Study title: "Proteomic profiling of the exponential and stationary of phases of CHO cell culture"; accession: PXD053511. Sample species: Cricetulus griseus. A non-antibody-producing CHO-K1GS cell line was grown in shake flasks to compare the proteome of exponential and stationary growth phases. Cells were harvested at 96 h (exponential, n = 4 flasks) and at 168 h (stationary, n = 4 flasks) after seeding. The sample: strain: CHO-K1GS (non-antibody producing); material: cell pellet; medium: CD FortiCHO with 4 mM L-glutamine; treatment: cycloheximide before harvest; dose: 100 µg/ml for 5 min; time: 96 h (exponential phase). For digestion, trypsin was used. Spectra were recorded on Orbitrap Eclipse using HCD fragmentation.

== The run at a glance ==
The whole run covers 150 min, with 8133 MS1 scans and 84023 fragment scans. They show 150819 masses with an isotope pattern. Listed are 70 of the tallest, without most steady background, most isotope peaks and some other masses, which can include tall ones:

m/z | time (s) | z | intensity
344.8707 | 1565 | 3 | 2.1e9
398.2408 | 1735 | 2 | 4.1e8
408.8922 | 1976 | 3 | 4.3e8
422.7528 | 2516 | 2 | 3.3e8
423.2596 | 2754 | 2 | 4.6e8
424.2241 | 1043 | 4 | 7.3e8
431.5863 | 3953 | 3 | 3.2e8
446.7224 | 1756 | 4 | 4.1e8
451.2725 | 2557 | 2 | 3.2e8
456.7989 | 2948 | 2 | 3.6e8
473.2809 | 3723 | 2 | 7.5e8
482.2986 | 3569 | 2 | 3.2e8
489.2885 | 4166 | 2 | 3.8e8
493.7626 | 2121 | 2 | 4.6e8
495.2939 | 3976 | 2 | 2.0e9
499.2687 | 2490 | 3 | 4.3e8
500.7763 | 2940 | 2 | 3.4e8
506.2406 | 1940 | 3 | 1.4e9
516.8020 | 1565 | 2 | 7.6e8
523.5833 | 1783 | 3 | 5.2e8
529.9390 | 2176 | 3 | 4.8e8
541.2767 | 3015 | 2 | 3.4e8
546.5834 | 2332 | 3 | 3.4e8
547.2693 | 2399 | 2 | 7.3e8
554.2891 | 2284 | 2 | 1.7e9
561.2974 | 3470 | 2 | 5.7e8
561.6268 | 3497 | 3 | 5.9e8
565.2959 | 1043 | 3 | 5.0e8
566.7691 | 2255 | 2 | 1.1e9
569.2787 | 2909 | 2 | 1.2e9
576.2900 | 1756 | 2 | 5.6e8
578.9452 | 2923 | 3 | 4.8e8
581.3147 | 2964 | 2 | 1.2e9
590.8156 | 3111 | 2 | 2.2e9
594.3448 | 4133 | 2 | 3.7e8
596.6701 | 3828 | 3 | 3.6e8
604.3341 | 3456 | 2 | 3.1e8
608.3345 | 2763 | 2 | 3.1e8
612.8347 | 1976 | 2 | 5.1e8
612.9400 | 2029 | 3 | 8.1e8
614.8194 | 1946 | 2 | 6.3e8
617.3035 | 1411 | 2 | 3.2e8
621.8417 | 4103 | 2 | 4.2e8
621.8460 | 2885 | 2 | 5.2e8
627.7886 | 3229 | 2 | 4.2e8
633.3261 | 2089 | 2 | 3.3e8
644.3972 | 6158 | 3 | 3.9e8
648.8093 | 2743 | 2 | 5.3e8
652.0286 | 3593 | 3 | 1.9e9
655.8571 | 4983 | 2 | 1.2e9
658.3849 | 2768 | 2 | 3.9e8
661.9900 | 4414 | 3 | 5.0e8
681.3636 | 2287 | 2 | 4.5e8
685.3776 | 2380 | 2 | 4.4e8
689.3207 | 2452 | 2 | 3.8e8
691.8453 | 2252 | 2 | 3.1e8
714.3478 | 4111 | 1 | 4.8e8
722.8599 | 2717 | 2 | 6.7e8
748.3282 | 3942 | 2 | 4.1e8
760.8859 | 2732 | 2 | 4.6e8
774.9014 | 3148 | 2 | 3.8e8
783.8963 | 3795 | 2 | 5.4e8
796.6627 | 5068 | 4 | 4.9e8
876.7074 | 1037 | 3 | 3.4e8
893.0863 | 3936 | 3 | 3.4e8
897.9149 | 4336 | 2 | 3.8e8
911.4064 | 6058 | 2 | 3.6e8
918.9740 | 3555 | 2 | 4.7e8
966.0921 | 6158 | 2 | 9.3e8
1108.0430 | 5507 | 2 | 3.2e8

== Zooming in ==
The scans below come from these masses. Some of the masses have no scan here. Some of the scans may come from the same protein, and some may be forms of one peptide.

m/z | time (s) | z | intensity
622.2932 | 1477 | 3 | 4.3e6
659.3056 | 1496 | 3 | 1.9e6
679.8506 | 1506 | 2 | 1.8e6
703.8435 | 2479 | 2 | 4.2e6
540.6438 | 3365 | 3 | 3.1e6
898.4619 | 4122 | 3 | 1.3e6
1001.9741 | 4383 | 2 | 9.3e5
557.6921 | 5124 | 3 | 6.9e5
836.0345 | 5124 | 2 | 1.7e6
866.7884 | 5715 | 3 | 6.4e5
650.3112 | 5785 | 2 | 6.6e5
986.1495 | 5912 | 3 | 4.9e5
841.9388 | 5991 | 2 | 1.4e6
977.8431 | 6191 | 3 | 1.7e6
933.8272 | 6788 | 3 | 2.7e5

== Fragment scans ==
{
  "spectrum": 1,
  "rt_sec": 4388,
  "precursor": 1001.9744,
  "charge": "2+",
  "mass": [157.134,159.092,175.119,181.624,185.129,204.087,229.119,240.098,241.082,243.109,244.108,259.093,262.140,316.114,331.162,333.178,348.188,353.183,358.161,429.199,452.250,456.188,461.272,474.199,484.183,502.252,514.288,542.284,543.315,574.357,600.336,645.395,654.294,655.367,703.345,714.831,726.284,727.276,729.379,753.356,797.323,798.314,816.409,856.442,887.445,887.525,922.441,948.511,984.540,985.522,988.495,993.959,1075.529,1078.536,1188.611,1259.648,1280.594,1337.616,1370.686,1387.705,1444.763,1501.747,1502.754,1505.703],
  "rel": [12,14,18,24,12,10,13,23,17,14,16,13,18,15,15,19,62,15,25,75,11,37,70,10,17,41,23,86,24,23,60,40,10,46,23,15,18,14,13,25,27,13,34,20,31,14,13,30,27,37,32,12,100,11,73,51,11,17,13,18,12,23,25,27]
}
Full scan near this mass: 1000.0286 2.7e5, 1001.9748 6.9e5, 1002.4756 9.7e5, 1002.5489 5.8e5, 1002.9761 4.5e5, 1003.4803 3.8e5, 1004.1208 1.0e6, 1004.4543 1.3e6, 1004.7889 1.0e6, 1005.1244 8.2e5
Interpretation: EEGWNQALSTASEGPLADK 0.99
Fragment ions: 159.092 [Imm-W] | 241.082 [b2-18] | 259.093 [b2] | 262.140 [y2] | 316.114 [b3] | 333.178 [y3] | 484.183 [b4-18] | 543.315 [y5] | 600.336 [y6] | 726.284 [b6-18] | 729.379 [y7] | 797.323 [b7-18] | 798.314 [b7-17] | 816.409 [y8] | 887.445 [y9] | 988.495 [y10] | 1075.529 [y11] | 1188.611 [y12] | 1259.648 [y13] | 1370.686 [y14-17] | 1387.705 [y14] | 1501.747 [y15] | 1502.754 [y15 iso1]

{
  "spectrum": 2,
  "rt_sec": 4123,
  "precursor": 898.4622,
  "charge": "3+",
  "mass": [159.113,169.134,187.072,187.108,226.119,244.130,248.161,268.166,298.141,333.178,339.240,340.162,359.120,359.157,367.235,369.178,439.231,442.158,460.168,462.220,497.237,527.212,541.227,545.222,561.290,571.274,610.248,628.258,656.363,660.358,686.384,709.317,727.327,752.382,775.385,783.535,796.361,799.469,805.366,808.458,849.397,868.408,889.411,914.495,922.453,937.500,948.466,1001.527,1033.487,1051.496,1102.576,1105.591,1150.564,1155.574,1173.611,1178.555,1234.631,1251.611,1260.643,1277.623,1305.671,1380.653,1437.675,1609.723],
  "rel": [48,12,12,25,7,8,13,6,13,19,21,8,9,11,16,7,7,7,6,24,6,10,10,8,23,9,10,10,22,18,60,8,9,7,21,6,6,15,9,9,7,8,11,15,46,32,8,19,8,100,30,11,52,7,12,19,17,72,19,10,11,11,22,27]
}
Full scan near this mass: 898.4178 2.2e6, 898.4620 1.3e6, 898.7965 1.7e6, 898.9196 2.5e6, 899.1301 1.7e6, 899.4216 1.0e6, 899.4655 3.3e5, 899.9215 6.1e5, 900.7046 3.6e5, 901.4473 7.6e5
Interpretation: LGPVPSGTVEPAEAQSATSDLPQNVTK 0.99
Fragment ions: 248.161 [y2] | 268.166 [b3] | 298.141 [int EPA] | 339.240 [a4] | 340.162 [int PQN] | 367.235 [b4] | 369.178 [int PAEA] | 439.231 [int PQNV] | 497.237 [int PAEAQ] | 571.274 [int PSGTVE] | 686.384 [y6] | 799.469 [y7] | 808.458 [b9] | 914.495 [y8] | 937.500 [b10] | 1001.527 [y9] | 1102.576 [y10] | 1105.591 [b12] | 1173.611 [y11] | 1234.631 [b13] | 1260.643 [y12] | 1305.671 [b14]
Probable second peptide in the scan: SVGDGETVEFDVVEGEK, 2+, precursor 898.42. Ions: 187.108 [b2] | 244.130 [b3] | 333.178 [y3] | 359.157 [b4] | 462.220 [y4] | 545.222 [b6] | 561.290 [y5] | 660.358 [y6] | 775.385 [y7] | 922.453 [y8] | 1051.496 [y9] | 1150.564 [y10] | 1251.611 [y11] | 1380.653 [y12] | 1437.675 [y13] | 1609.723 [y15]

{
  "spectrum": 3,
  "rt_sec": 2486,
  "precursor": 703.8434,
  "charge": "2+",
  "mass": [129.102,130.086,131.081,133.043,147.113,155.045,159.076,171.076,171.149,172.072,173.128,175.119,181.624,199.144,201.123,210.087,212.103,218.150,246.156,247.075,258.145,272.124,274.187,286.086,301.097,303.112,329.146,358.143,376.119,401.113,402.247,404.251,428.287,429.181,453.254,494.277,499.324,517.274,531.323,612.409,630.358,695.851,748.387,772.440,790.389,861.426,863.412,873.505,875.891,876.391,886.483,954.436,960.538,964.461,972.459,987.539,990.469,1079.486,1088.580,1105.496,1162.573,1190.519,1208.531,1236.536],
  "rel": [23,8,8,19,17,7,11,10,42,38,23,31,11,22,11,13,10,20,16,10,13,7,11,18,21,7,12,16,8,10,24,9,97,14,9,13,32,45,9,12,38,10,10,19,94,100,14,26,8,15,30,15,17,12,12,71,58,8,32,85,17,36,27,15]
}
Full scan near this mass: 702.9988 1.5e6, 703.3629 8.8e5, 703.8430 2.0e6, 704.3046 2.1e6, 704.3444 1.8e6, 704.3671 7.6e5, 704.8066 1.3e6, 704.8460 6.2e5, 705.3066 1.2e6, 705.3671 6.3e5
Interpretation: VVM[+15.9949]PC[+57.0215]SWWVAR 0.45; or anything else 0.55
Fragment ions: 133.043 [Imm-C(cam)] | 171.149 [a2] | 175.119 [y1] | 199.144 [b2] | 246.156 [y2] | 1190.519 [y9-18] | 1208.531 [y9]

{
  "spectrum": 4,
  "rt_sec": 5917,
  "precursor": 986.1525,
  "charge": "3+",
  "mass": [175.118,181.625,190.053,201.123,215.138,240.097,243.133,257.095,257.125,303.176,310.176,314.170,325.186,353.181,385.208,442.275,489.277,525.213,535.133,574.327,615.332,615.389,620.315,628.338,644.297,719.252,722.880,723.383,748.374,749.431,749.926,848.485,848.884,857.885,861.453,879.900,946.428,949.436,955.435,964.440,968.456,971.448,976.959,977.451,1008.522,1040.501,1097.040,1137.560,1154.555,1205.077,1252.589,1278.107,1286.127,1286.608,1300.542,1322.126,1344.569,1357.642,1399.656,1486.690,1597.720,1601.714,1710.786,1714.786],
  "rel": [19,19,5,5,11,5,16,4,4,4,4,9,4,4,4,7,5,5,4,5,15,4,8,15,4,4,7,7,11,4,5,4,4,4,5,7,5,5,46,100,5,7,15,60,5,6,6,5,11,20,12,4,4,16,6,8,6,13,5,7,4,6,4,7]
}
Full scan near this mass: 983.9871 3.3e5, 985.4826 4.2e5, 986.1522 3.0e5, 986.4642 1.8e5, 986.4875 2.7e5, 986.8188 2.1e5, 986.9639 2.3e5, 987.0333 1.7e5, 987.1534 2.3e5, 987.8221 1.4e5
Interpretation: LEAAYTDLQQILESEKDLEQAEEYK 0.90
Fragment ions: 215.138 [a2] | 243.133 [b2] | 310.176 [y2] | 314.170 [b3] | 385.208 [b4] | 1040.501 [y17^2] | 1097.040 [y18^2] | 1154.555 [y19^2] | 1205.077 [y20^2] | 1252.589 [y10] | 1278.107 [y21-17^2] | 1286.608 [y21^2] | 1322.126 [y22^2] | 1357.642 [y23^2] | 1597.720 [y13] | 1710.786 [y14]

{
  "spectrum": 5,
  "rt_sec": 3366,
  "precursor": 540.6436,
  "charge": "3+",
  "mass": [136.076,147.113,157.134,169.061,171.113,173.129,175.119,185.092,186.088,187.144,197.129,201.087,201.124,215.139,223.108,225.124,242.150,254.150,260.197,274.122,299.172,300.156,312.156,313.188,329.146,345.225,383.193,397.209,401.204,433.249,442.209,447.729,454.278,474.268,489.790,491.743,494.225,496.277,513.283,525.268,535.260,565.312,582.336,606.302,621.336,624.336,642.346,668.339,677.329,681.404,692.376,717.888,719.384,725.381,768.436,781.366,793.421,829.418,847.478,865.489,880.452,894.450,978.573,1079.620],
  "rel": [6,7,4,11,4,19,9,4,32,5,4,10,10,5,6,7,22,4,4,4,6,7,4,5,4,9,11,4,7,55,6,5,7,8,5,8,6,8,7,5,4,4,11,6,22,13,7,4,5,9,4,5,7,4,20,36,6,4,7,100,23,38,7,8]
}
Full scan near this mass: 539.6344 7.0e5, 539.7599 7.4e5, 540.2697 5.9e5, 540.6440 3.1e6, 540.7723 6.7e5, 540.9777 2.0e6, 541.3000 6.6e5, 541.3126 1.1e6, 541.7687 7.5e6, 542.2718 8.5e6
Interpretation: LQAEVTLPSVQGHLK 0.75; or anything else 0.25
Fragment ions: 147.113 [y1] | 173.129 [int VT-28] | 185.092 [int PS] | 186.088 [int QG] | 187.144 [int TL-28] | 197.129 [int TL-18] | 201.087 [int AE] | 201.124 [int VT] | 215.139 [int TL] | 225.124 [b2-17] | 242.150 [b2] | 260.197 [y2] | 300.156 [int AEV] | 313.188 [b3] | 329.146 [int QAE] | 401.204 [int AEVT] | 433.249 [y8^2] | 454.278 [y4] | 489.790 [y9^2] | 565.312 [y5-17] | 582.336 [y5] | 606.302 [int PSVQGH] | 624.336 [b6-18] | 642.346 [b6] | 681.404 [y6] | 768.436 [y7] | 847.478 [y8-18] | 865.489 [y8] | 978.573 [y9] | 1079.620 [y10]

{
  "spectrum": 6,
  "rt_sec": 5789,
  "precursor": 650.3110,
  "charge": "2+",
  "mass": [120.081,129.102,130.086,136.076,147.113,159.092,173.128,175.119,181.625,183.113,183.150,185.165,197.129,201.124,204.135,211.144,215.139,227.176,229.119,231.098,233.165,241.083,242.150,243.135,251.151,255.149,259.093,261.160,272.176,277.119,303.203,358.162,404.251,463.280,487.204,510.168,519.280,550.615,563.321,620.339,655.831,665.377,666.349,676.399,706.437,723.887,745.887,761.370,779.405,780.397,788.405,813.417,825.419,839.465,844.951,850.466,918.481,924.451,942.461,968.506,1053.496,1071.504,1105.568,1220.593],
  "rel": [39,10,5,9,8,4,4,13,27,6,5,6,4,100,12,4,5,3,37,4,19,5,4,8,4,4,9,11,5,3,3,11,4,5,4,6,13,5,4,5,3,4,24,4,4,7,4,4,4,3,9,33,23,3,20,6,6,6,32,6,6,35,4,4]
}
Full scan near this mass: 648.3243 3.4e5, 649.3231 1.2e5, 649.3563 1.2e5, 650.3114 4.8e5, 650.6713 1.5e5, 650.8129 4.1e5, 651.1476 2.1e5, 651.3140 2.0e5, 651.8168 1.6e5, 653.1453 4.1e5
Interpretation: DLEEFFS[+27.9949]TVGK 0.90
Fragment ions: 120.081 [Imm-F] | 129.102 [y1-18] | 130.086 [y1-17] | 147.113 [y1] | 201.124 [a2] | 204.135 [y2] | 215.139 [int LE-28] | 229.119 [b2] | 231.098 [int EE-28] | 241.083 [int EE-18] | 243.135 [int LE] | 259.093 [int EE] | 277.119 [int EF] | 303.203 [y3] | 358.162 [b3] | 404.251 [y4] | 487.204 [b4] | 519.280 [y5] | 666.349 [y6] | 813.417 [y7] | 924.451 [y8-18] | 942.461 [y8] | 1053.496 [y9-18] | 1071.504 [y9]

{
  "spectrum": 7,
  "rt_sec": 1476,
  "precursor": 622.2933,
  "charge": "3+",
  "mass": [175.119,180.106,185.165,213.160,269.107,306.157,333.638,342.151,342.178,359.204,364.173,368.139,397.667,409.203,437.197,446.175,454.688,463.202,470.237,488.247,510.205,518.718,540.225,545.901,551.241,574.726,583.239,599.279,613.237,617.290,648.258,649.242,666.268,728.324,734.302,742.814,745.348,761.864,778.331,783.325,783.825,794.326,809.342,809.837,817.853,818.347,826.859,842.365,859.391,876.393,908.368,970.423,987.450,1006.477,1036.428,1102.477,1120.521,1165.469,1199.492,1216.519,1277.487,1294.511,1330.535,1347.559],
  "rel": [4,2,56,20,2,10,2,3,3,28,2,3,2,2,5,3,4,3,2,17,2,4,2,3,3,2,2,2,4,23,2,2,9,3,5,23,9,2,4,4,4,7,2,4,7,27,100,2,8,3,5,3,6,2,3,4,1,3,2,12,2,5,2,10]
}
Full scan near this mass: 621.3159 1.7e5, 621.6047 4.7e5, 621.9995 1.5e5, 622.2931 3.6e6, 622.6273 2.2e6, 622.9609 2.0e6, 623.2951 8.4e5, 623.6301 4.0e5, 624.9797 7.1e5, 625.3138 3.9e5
Interpretation: IVPAHMNDQNQEEPSR 0.99
Fragment ions: 175.119 [y1] | 180.106 [y3^2] | 185.165 [a2] | 213.160 [b2] | 269.107 [int HM] | 306.157 [int PAH] | 342.178 [y3-17] | 359.204 [y3] | 364.173 [y6-18^2] | 437.197 [int PAHM] | 470.237 [y4-18] | 488.247 [y4] | 551.241 [int PAHMN] | 599.279 [y5-18] | 617.290 [y5] | 666.268 [int PAHMND] | 728.324 [y6-17] | 734.302 [y12-17^2] | 742.814 [y12^2] | 745.348 [y6] | 778.331 [y13^2] | 817.853 [y14-18^2] | 818.347 [y14-17^2] | 826.859 [y14^2] | 842.365 [y7-17] | 859.391 [y7] | 876.393 [y15^2] | 970.423 [y8-17] | 987.450 [y8] | 1006.477 [b9] | 1102.477 [y9] | 1120.521 [b10] | 1199.492 [y10-17] | 1216.519 [y10] | 1330.535 [y11-17] | 1347.559 [y11]

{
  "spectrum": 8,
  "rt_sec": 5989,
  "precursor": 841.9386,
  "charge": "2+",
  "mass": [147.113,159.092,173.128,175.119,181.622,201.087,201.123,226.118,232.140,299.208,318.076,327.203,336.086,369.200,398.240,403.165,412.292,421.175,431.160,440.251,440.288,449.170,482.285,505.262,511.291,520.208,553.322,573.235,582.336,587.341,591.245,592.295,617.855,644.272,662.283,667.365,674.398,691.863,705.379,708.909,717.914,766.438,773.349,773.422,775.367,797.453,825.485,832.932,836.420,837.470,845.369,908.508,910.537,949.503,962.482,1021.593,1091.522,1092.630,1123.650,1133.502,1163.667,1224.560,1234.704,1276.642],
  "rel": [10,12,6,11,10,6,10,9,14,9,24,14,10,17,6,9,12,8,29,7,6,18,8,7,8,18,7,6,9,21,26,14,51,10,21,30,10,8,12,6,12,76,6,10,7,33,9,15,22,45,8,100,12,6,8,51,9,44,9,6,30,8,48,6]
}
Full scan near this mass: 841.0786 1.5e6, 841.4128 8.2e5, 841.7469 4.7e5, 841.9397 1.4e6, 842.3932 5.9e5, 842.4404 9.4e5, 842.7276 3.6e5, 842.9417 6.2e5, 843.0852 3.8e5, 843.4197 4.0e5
Interpretation: C[+47.9847]PSIAAAIAAVNALHGR 0.85; or anything else 0.15
Fragment ions: 173.128 [int SI-28] | 175.119 [y1] | 201.123 [int SI] | 232.140 [y2] | 318.076 [b3-18] | 327.203 [int IAAA] | 336.086 [b3] | 369.200 [y3] | 398.240 [int VNAL] | 421.175 [a4] | 431.160 [b4-18] | 440.251 [int PSIAA] | 449.170 [b4] | 482.285 [y4] | 511.291 [int PSIAAA] | 520.208 [b5] | 553.322 [y5] | 573.235 [b6-18] | 582.336 [y12^2] | 591.245 [b6] | 617.855 [y13^2] | 644.272 [b7-18] | 662.283 [b7] | 667.365 [y6] | 674.398 [y14^2] | 708.909 [y15-18^2] | 717.914 [y15^2] | 766.438 [y7] | 775.367 [b8] | 832.932 [precursor-18^2] | 837.470 [y8] | 908.508 [y9] | 1021.593 [y10] | 1092.630 [y11] | 1163.667 [y12] | 1234.704 [y13]

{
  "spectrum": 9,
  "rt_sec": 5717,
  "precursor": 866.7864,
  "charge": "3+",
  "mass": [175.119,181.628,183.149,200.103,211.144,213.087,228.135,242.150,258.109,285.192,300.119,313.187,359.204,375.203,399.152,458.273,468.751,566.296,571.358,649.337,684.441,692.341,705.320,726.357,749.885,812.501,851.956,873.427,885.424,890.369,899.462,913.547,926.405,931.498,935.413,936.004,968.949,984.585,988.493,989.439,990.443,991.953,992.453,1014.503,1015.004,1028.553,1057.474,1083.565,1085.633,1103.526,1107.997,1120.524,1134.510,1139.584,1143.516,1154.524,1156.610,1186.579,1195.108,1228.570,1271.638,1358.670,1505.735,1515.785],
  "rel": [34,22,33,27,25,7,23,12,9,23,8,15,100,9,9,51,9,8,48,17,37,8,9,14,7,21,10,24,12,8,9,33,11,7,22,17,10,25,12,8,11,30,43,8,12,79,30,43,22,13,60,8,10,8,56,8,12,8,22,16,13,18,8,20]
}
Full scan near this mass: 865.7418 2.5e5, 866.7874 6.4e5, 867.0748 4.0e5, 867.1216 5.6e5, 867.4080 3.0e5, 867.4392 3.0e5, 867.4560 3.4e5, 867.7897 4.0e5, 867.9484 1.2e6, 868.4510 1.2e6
Interpretation: PLPTYHNLFPDSMTATQLLVPSR 0.99
Fragment ions: 175.119 [y1] | 183.149 [a2] | 211.144 [b2] | 300.119 [int PDS] | 359.204 [y3] | 375.203 [int NLF] | 458.273 [y4] | 468.751 [b8^2] | 571.358 [y5] | 684.441 [y6] | 726.357 [int PTYHNL] | 749.885 [y14-17^2] | 812.501 [y7] | 885.424 [b16-17^2] | 913.547 [y8] | 984.585 [y9] | 1014.503 [b18^2] | 1015.004 [b18^2 iso1] | 1083.565 [b9] | 1085.633 [y10] | 1515.785 [y14]

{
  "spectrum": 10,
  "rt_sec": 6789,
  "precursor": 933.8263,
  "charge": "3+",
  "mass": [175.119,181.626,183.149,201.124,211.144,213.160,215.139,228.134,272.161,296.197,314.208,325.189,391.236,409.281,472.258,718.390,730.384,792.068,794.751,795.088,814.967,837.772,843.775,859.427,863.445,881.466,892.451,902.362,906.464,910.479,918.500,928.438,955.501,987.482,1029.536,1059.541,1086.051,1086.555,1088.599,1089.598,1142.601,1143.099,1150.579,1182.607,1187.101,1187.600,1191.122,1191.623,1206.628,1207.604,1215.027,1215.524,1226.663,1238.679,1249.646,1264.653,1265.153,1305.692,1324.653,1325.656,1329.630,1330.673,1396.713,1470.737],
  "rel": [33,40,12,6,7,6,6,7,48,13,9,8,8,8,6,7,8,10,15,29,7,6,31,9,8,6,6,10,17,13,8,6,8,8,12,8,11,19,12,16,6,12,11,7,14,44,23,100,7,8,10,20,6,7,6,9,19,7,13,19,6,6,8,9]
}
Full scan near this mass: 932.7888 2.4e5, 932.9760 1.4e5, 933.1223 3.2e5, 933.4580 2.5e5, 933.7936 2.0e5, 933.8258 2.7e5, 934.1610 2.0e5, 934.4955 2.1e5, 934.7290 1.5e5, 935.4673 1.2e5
Interpretation: TGIFPLNFVELVEDHPTSGANILSTK 0.60; or anything else 0.40
Fragment ions: 272.161 [b3] | 955.501 [b17^2] | 1086.051 [y20^2] | 1086.555 [y20^2 iso1] | 1088.599 [y11] | 1089.598 [y11 iso1] | 1142.601 [y21^2] | 1143.099 [y21^2 iso1] | 1182.607 [y22-17^2] | 1191.122 [y22^2] | 1264.653 [y23^2] | 1265.153 [y23^2 iso1]

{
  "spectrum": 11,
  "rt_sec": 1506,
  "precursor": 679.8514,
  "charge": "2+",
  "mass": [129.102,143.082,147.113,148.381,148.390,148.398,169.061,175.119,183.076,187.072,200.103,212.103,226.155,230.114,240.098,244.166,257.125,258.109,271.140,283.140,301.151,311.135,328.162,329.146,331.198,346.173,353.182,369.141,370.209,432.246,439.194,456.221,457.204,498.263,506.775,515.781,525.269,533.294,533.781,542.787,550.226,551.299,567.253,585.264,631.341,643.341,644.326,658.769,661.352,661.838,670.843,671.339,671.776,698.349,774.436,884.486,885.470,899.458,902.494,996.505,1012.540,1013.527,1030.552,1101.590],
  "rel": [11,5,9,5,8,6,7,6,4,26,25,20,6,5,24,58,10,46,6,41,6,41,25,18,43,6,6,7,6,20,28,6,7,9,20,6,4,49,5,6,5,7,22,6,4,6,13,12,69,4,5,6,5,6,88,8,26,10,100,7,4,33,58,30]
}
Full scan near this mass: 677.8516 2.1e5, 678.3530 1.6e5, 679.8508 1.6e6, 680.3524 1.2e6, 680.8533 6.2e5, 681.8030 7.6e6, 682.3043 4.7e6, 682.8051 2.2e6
Interpretation: EGAAQQLQTTSPK 0.99
Fragment ions: 129.102 [y1-18] | 143.082 [int AA] | 147.113 [y1] | 169.061 [b2-18] | 187.072 [b2] | 200.103 [int AQ] | 226.155 [y2-18] | 230.114 [a3] | 240.098 [b3-18] | 244.166 [y2] | 257.125 [int QQ] | 258.109 [b3] | 271.140 [int AAQ] | 301.151 [a4] | 311.135 [b4-18] | 328.162 [int AQQ] | 329.146 [b4] | 331.198 [y3] | 370.209 [int QQL] | 432.246 [y4] | 439.194 [b5-18] | 457.204 [b5] | 506.775 [y9-18^2] | 515.781 [y9^2] | 533.294 [y5] | 542.787 [y10-17^2] | 551.299 [y10^2] | 567.253 [b6-18] | 585.264 [b6] | 643.341 [y6-18] | 644.326 [y6-17] | 661.352 [y6] | 670.843 [precursor-18^2] | 671.339 [precursor-17^2] | 698.349 [b7] | 774.436 [y7] | 884.486 [y8-18] | 885.470 [y8-17] | 902.494 [y8] | 1012.540 [y9-18] | 1013.527 [y9-17] | 1030.552 [y9] | 1101.590 [y10]

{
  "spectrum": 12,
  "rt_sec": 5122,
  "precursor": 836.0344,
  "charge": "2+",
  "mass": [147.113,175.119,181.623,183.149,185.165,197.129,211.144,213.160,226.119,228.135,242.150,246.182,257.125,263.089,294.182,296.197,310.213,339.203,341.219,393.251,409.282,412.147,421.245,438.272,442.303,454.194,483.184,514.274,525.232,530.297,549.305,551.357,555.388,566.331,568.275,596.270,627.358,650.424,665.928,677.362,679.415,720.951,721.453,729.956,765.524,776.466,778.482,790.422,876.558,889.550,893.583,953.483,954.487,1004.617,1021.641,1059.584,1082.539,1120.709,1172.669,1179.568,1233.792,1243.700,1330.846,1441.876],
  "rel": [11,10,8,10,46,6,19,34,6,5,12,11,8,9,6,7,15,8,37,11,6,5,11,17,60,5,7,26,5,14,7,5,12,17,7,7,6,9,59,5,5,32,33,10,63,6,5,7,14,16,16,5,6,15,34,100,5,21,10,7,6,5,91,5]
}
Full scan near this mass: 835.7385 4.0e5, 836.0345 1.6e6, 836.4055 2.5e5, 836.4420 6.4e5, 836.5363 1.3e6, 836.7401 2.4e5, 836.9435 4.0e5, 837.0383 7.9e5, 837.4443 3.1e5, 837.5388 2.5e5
Interpretation: VIQPLVQQPILPVVK 0.99
Fragment ions: 147.113 [y1] | 183.149 [int PL-28] | 185.165 [a2] | 197.129 [int PV] | 211.144 [int PL] | 213.160 [b2] | 226.119 [int QP] | 228.135 [int VQ] | 242.150 [int IQ] | 246.182 [y2] | 257.125 [int QQ] | 296.197 [int PVV] | 310.213 [int PLV] | 339.203 [int IQP] | 341.219 [b3] | 409.282 [int LPVV] | 421.245 [b4-17] | 438.272 [b4] | 442.303 [y4] | 551.357 [b5] | 555.388 [y5] | 566.331 [int PLVQQ] | 650.424 [b6] | 665.928 [y12^2] | 729.956 [y13^2] | 765.524 [y7] | 778.482 [b7] | 876.558 [y8-17] | 893.583 [y8] | 1004.617 [y9-17] | 1021.641 [y9] | 1120.709 [y10] | 1233.792 [y11] | 1330.846 [y12] | 1441.876 [y13-17]

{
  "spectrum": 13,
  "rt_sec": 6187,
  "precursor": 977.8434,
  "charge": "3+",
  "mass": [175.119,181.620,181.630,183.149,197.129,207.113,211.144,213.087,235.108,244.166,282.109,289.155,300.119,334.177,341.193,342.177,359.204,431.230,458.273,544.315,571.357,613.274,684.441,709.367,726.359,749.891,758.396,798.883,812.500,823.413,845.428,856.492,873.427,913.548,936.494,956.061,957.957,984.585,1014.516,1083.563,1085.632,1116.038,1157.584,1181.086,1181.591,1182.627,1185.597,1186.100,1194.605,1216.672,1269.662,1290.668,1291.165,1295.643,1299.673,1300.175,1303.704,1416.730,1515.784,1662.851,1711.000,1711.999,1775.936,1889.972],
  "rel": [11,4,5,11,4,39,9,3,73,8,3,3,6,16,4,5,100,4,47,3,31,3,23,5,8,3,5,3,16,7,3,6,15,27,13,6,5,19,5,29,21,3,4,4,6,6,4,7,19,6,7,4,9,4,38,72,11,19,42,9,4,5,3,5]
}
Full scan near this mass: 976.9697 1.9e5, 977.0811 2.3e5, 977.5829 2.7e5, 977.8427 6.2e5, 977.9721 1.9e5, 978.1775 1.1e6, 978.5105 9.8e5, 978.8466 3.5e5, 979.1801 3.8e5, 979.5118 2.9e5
Relative to scan 9, this peptide measures about 333.17 Da heavier. Shared peaks include scan 9's y4, y5, y6, y7, y8, y9, y10 and y14. Moved by the same mass, divided by the ion's charge: scan 9's b2 to 544.315 (b5 here), b9 to 1416.730 (b12 here), b18^2 to 1181.086 (b21^2 here).
Interpretation: AYVPLPTYHNLFPDSMTATQLLVPSR 0.99
Fragment ions: 175.119 [y1] | 183.149 [int PL-28] | 197.129 [int VP] | 207.113 [a2] | 211.144 [int PL] | 213.087 [int PD] | 235.108 [b2] | 282.109 [int PDS-18] | 300.119 [int PDS] | 334.177 [b3] | 341.193 [y3-18] | 342.177 [y3-17] | 359.204 [y3] | 431.230 [b4] | 458.273 [y4] | 544.315 [b5] | 571.357 [y5] | 613.274 [int PTYHN] | 684.441 [y6] | 709.367 [int PLPTYH] | 726.359 [int PTYHNL] | 758.396 [y14^2] | 812.500 [y7] | 823.413 [y15-17^2] | 913.548 [y8] | 936.494 [y17-18^2] | 984.585 [y9] | 1085.632 [y10] | 1116.038 [b20-17^2] | 1181.086 [b21^2] | 1181.591 [b21^2 iso1] | 1185.597 [y21-18^2] | 1186.100 [y21-17^2] | 1194.605 [y21^2] | 1216.672 [y11] | 1269.662 [b11] | 1290.668 [y23-18^2] | 1291.165 [y23-17^2] | 1299.673 [y23^2] | 1300.175 [y23^2 iso1] | 1303.704 [y12] | 1416.730 [b12] | 1515.784 [y14] | 1662.851 [y15] | 1775.936 [y16] | 1889.972 [y17]

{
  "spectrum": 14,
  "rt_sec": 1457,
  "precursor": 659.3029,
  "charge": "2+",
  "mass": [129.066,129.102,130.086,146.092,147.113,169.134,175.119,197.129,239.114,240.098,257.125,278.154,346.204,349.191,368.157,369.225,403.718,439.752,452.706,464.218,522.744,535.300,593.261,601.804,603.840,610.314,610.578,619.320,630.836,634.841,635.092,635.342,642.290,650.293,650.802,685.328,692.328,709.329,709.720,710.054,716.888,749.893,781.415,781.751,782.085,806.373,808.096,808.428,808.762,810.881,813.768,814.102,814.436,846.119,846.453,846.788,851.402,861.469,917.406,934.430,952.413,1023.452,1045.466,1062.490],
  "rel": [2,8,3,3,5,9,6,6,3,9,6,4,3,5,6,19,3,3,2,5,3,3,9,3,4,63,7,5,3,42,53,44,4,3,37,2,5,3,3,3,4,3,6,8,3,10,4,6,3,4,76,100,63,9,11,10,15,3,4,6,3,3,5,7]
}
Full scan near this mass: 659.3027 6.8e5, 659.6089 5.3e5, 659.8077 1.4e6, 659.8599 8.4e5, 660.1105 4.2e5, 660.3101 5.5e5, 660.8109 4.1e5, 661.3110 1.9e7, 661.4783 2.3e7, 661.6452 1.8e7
Interpretation: no peptide assigned

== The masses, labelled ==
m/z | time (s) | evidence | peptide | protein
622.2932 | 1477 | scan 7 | IVPAHMNDQNQEEPSR | Alg9
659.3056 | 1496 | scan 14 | unknown | -
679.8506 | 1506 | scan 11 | EGAAQQLQTTSPK | Rbm26
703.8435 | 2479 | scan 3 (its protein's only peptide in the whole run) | VVM[+15.9949]PC[+57.0215]SWWVAR (only a guess) | Cnmd, if the peptide is right (rests on one peptide)
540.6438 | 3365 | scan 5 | LQAEVTLPSVQGHLK (uncertain) | -
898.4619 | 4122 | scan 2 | LGPVPSGTVEPAEAQSATSDLPQNVTK | Rbm26
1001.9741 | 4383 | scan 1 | EEGWNQALSTASEGPLADK | Angel1
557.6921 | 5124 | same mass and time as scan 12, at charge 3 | VIQPLVQQPILPVVK | Rbm26
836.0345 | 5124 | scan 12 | VIQPLVQQPILPVVK | Rbm26
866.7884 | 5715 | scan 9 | PLPTYHNLFPDSMTATQLLVPSR | Rbm39
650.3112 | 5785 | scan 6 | DLEEFFS[+27.9949]TVGK | Rbm39
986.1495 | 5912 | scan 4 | LEAAYTDLQQILESEKDLEQAEEYK | Tbca
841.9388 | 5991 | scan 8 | C[+47.9847]PSIAAAIAAVNALHGR | Rbm39
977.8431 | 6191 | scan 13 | AYVPLPTYHNLFPDSMTATQLLVPSR | Rbm39
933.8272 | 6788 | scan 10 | TGIFPLNFVELVEDHPTSGANILSTK (uncertain) | Sh3d19, if the peptide is right

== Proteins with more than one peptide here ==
- Scans 2, 11 and 12: 3 peptides of RNA-binding protein 26 (Rbm26, A0A9J7JAC0). These scans cover residues 616-643 and 650-676 of its 1017 residues.
- Scans 6, 8, 9 and 13: 4 peptides of RNA-binding protein 39 (Rbm39, G3HAR7). These scans cover residues 168-178, 472-488 and 498-523 of its 524 residues.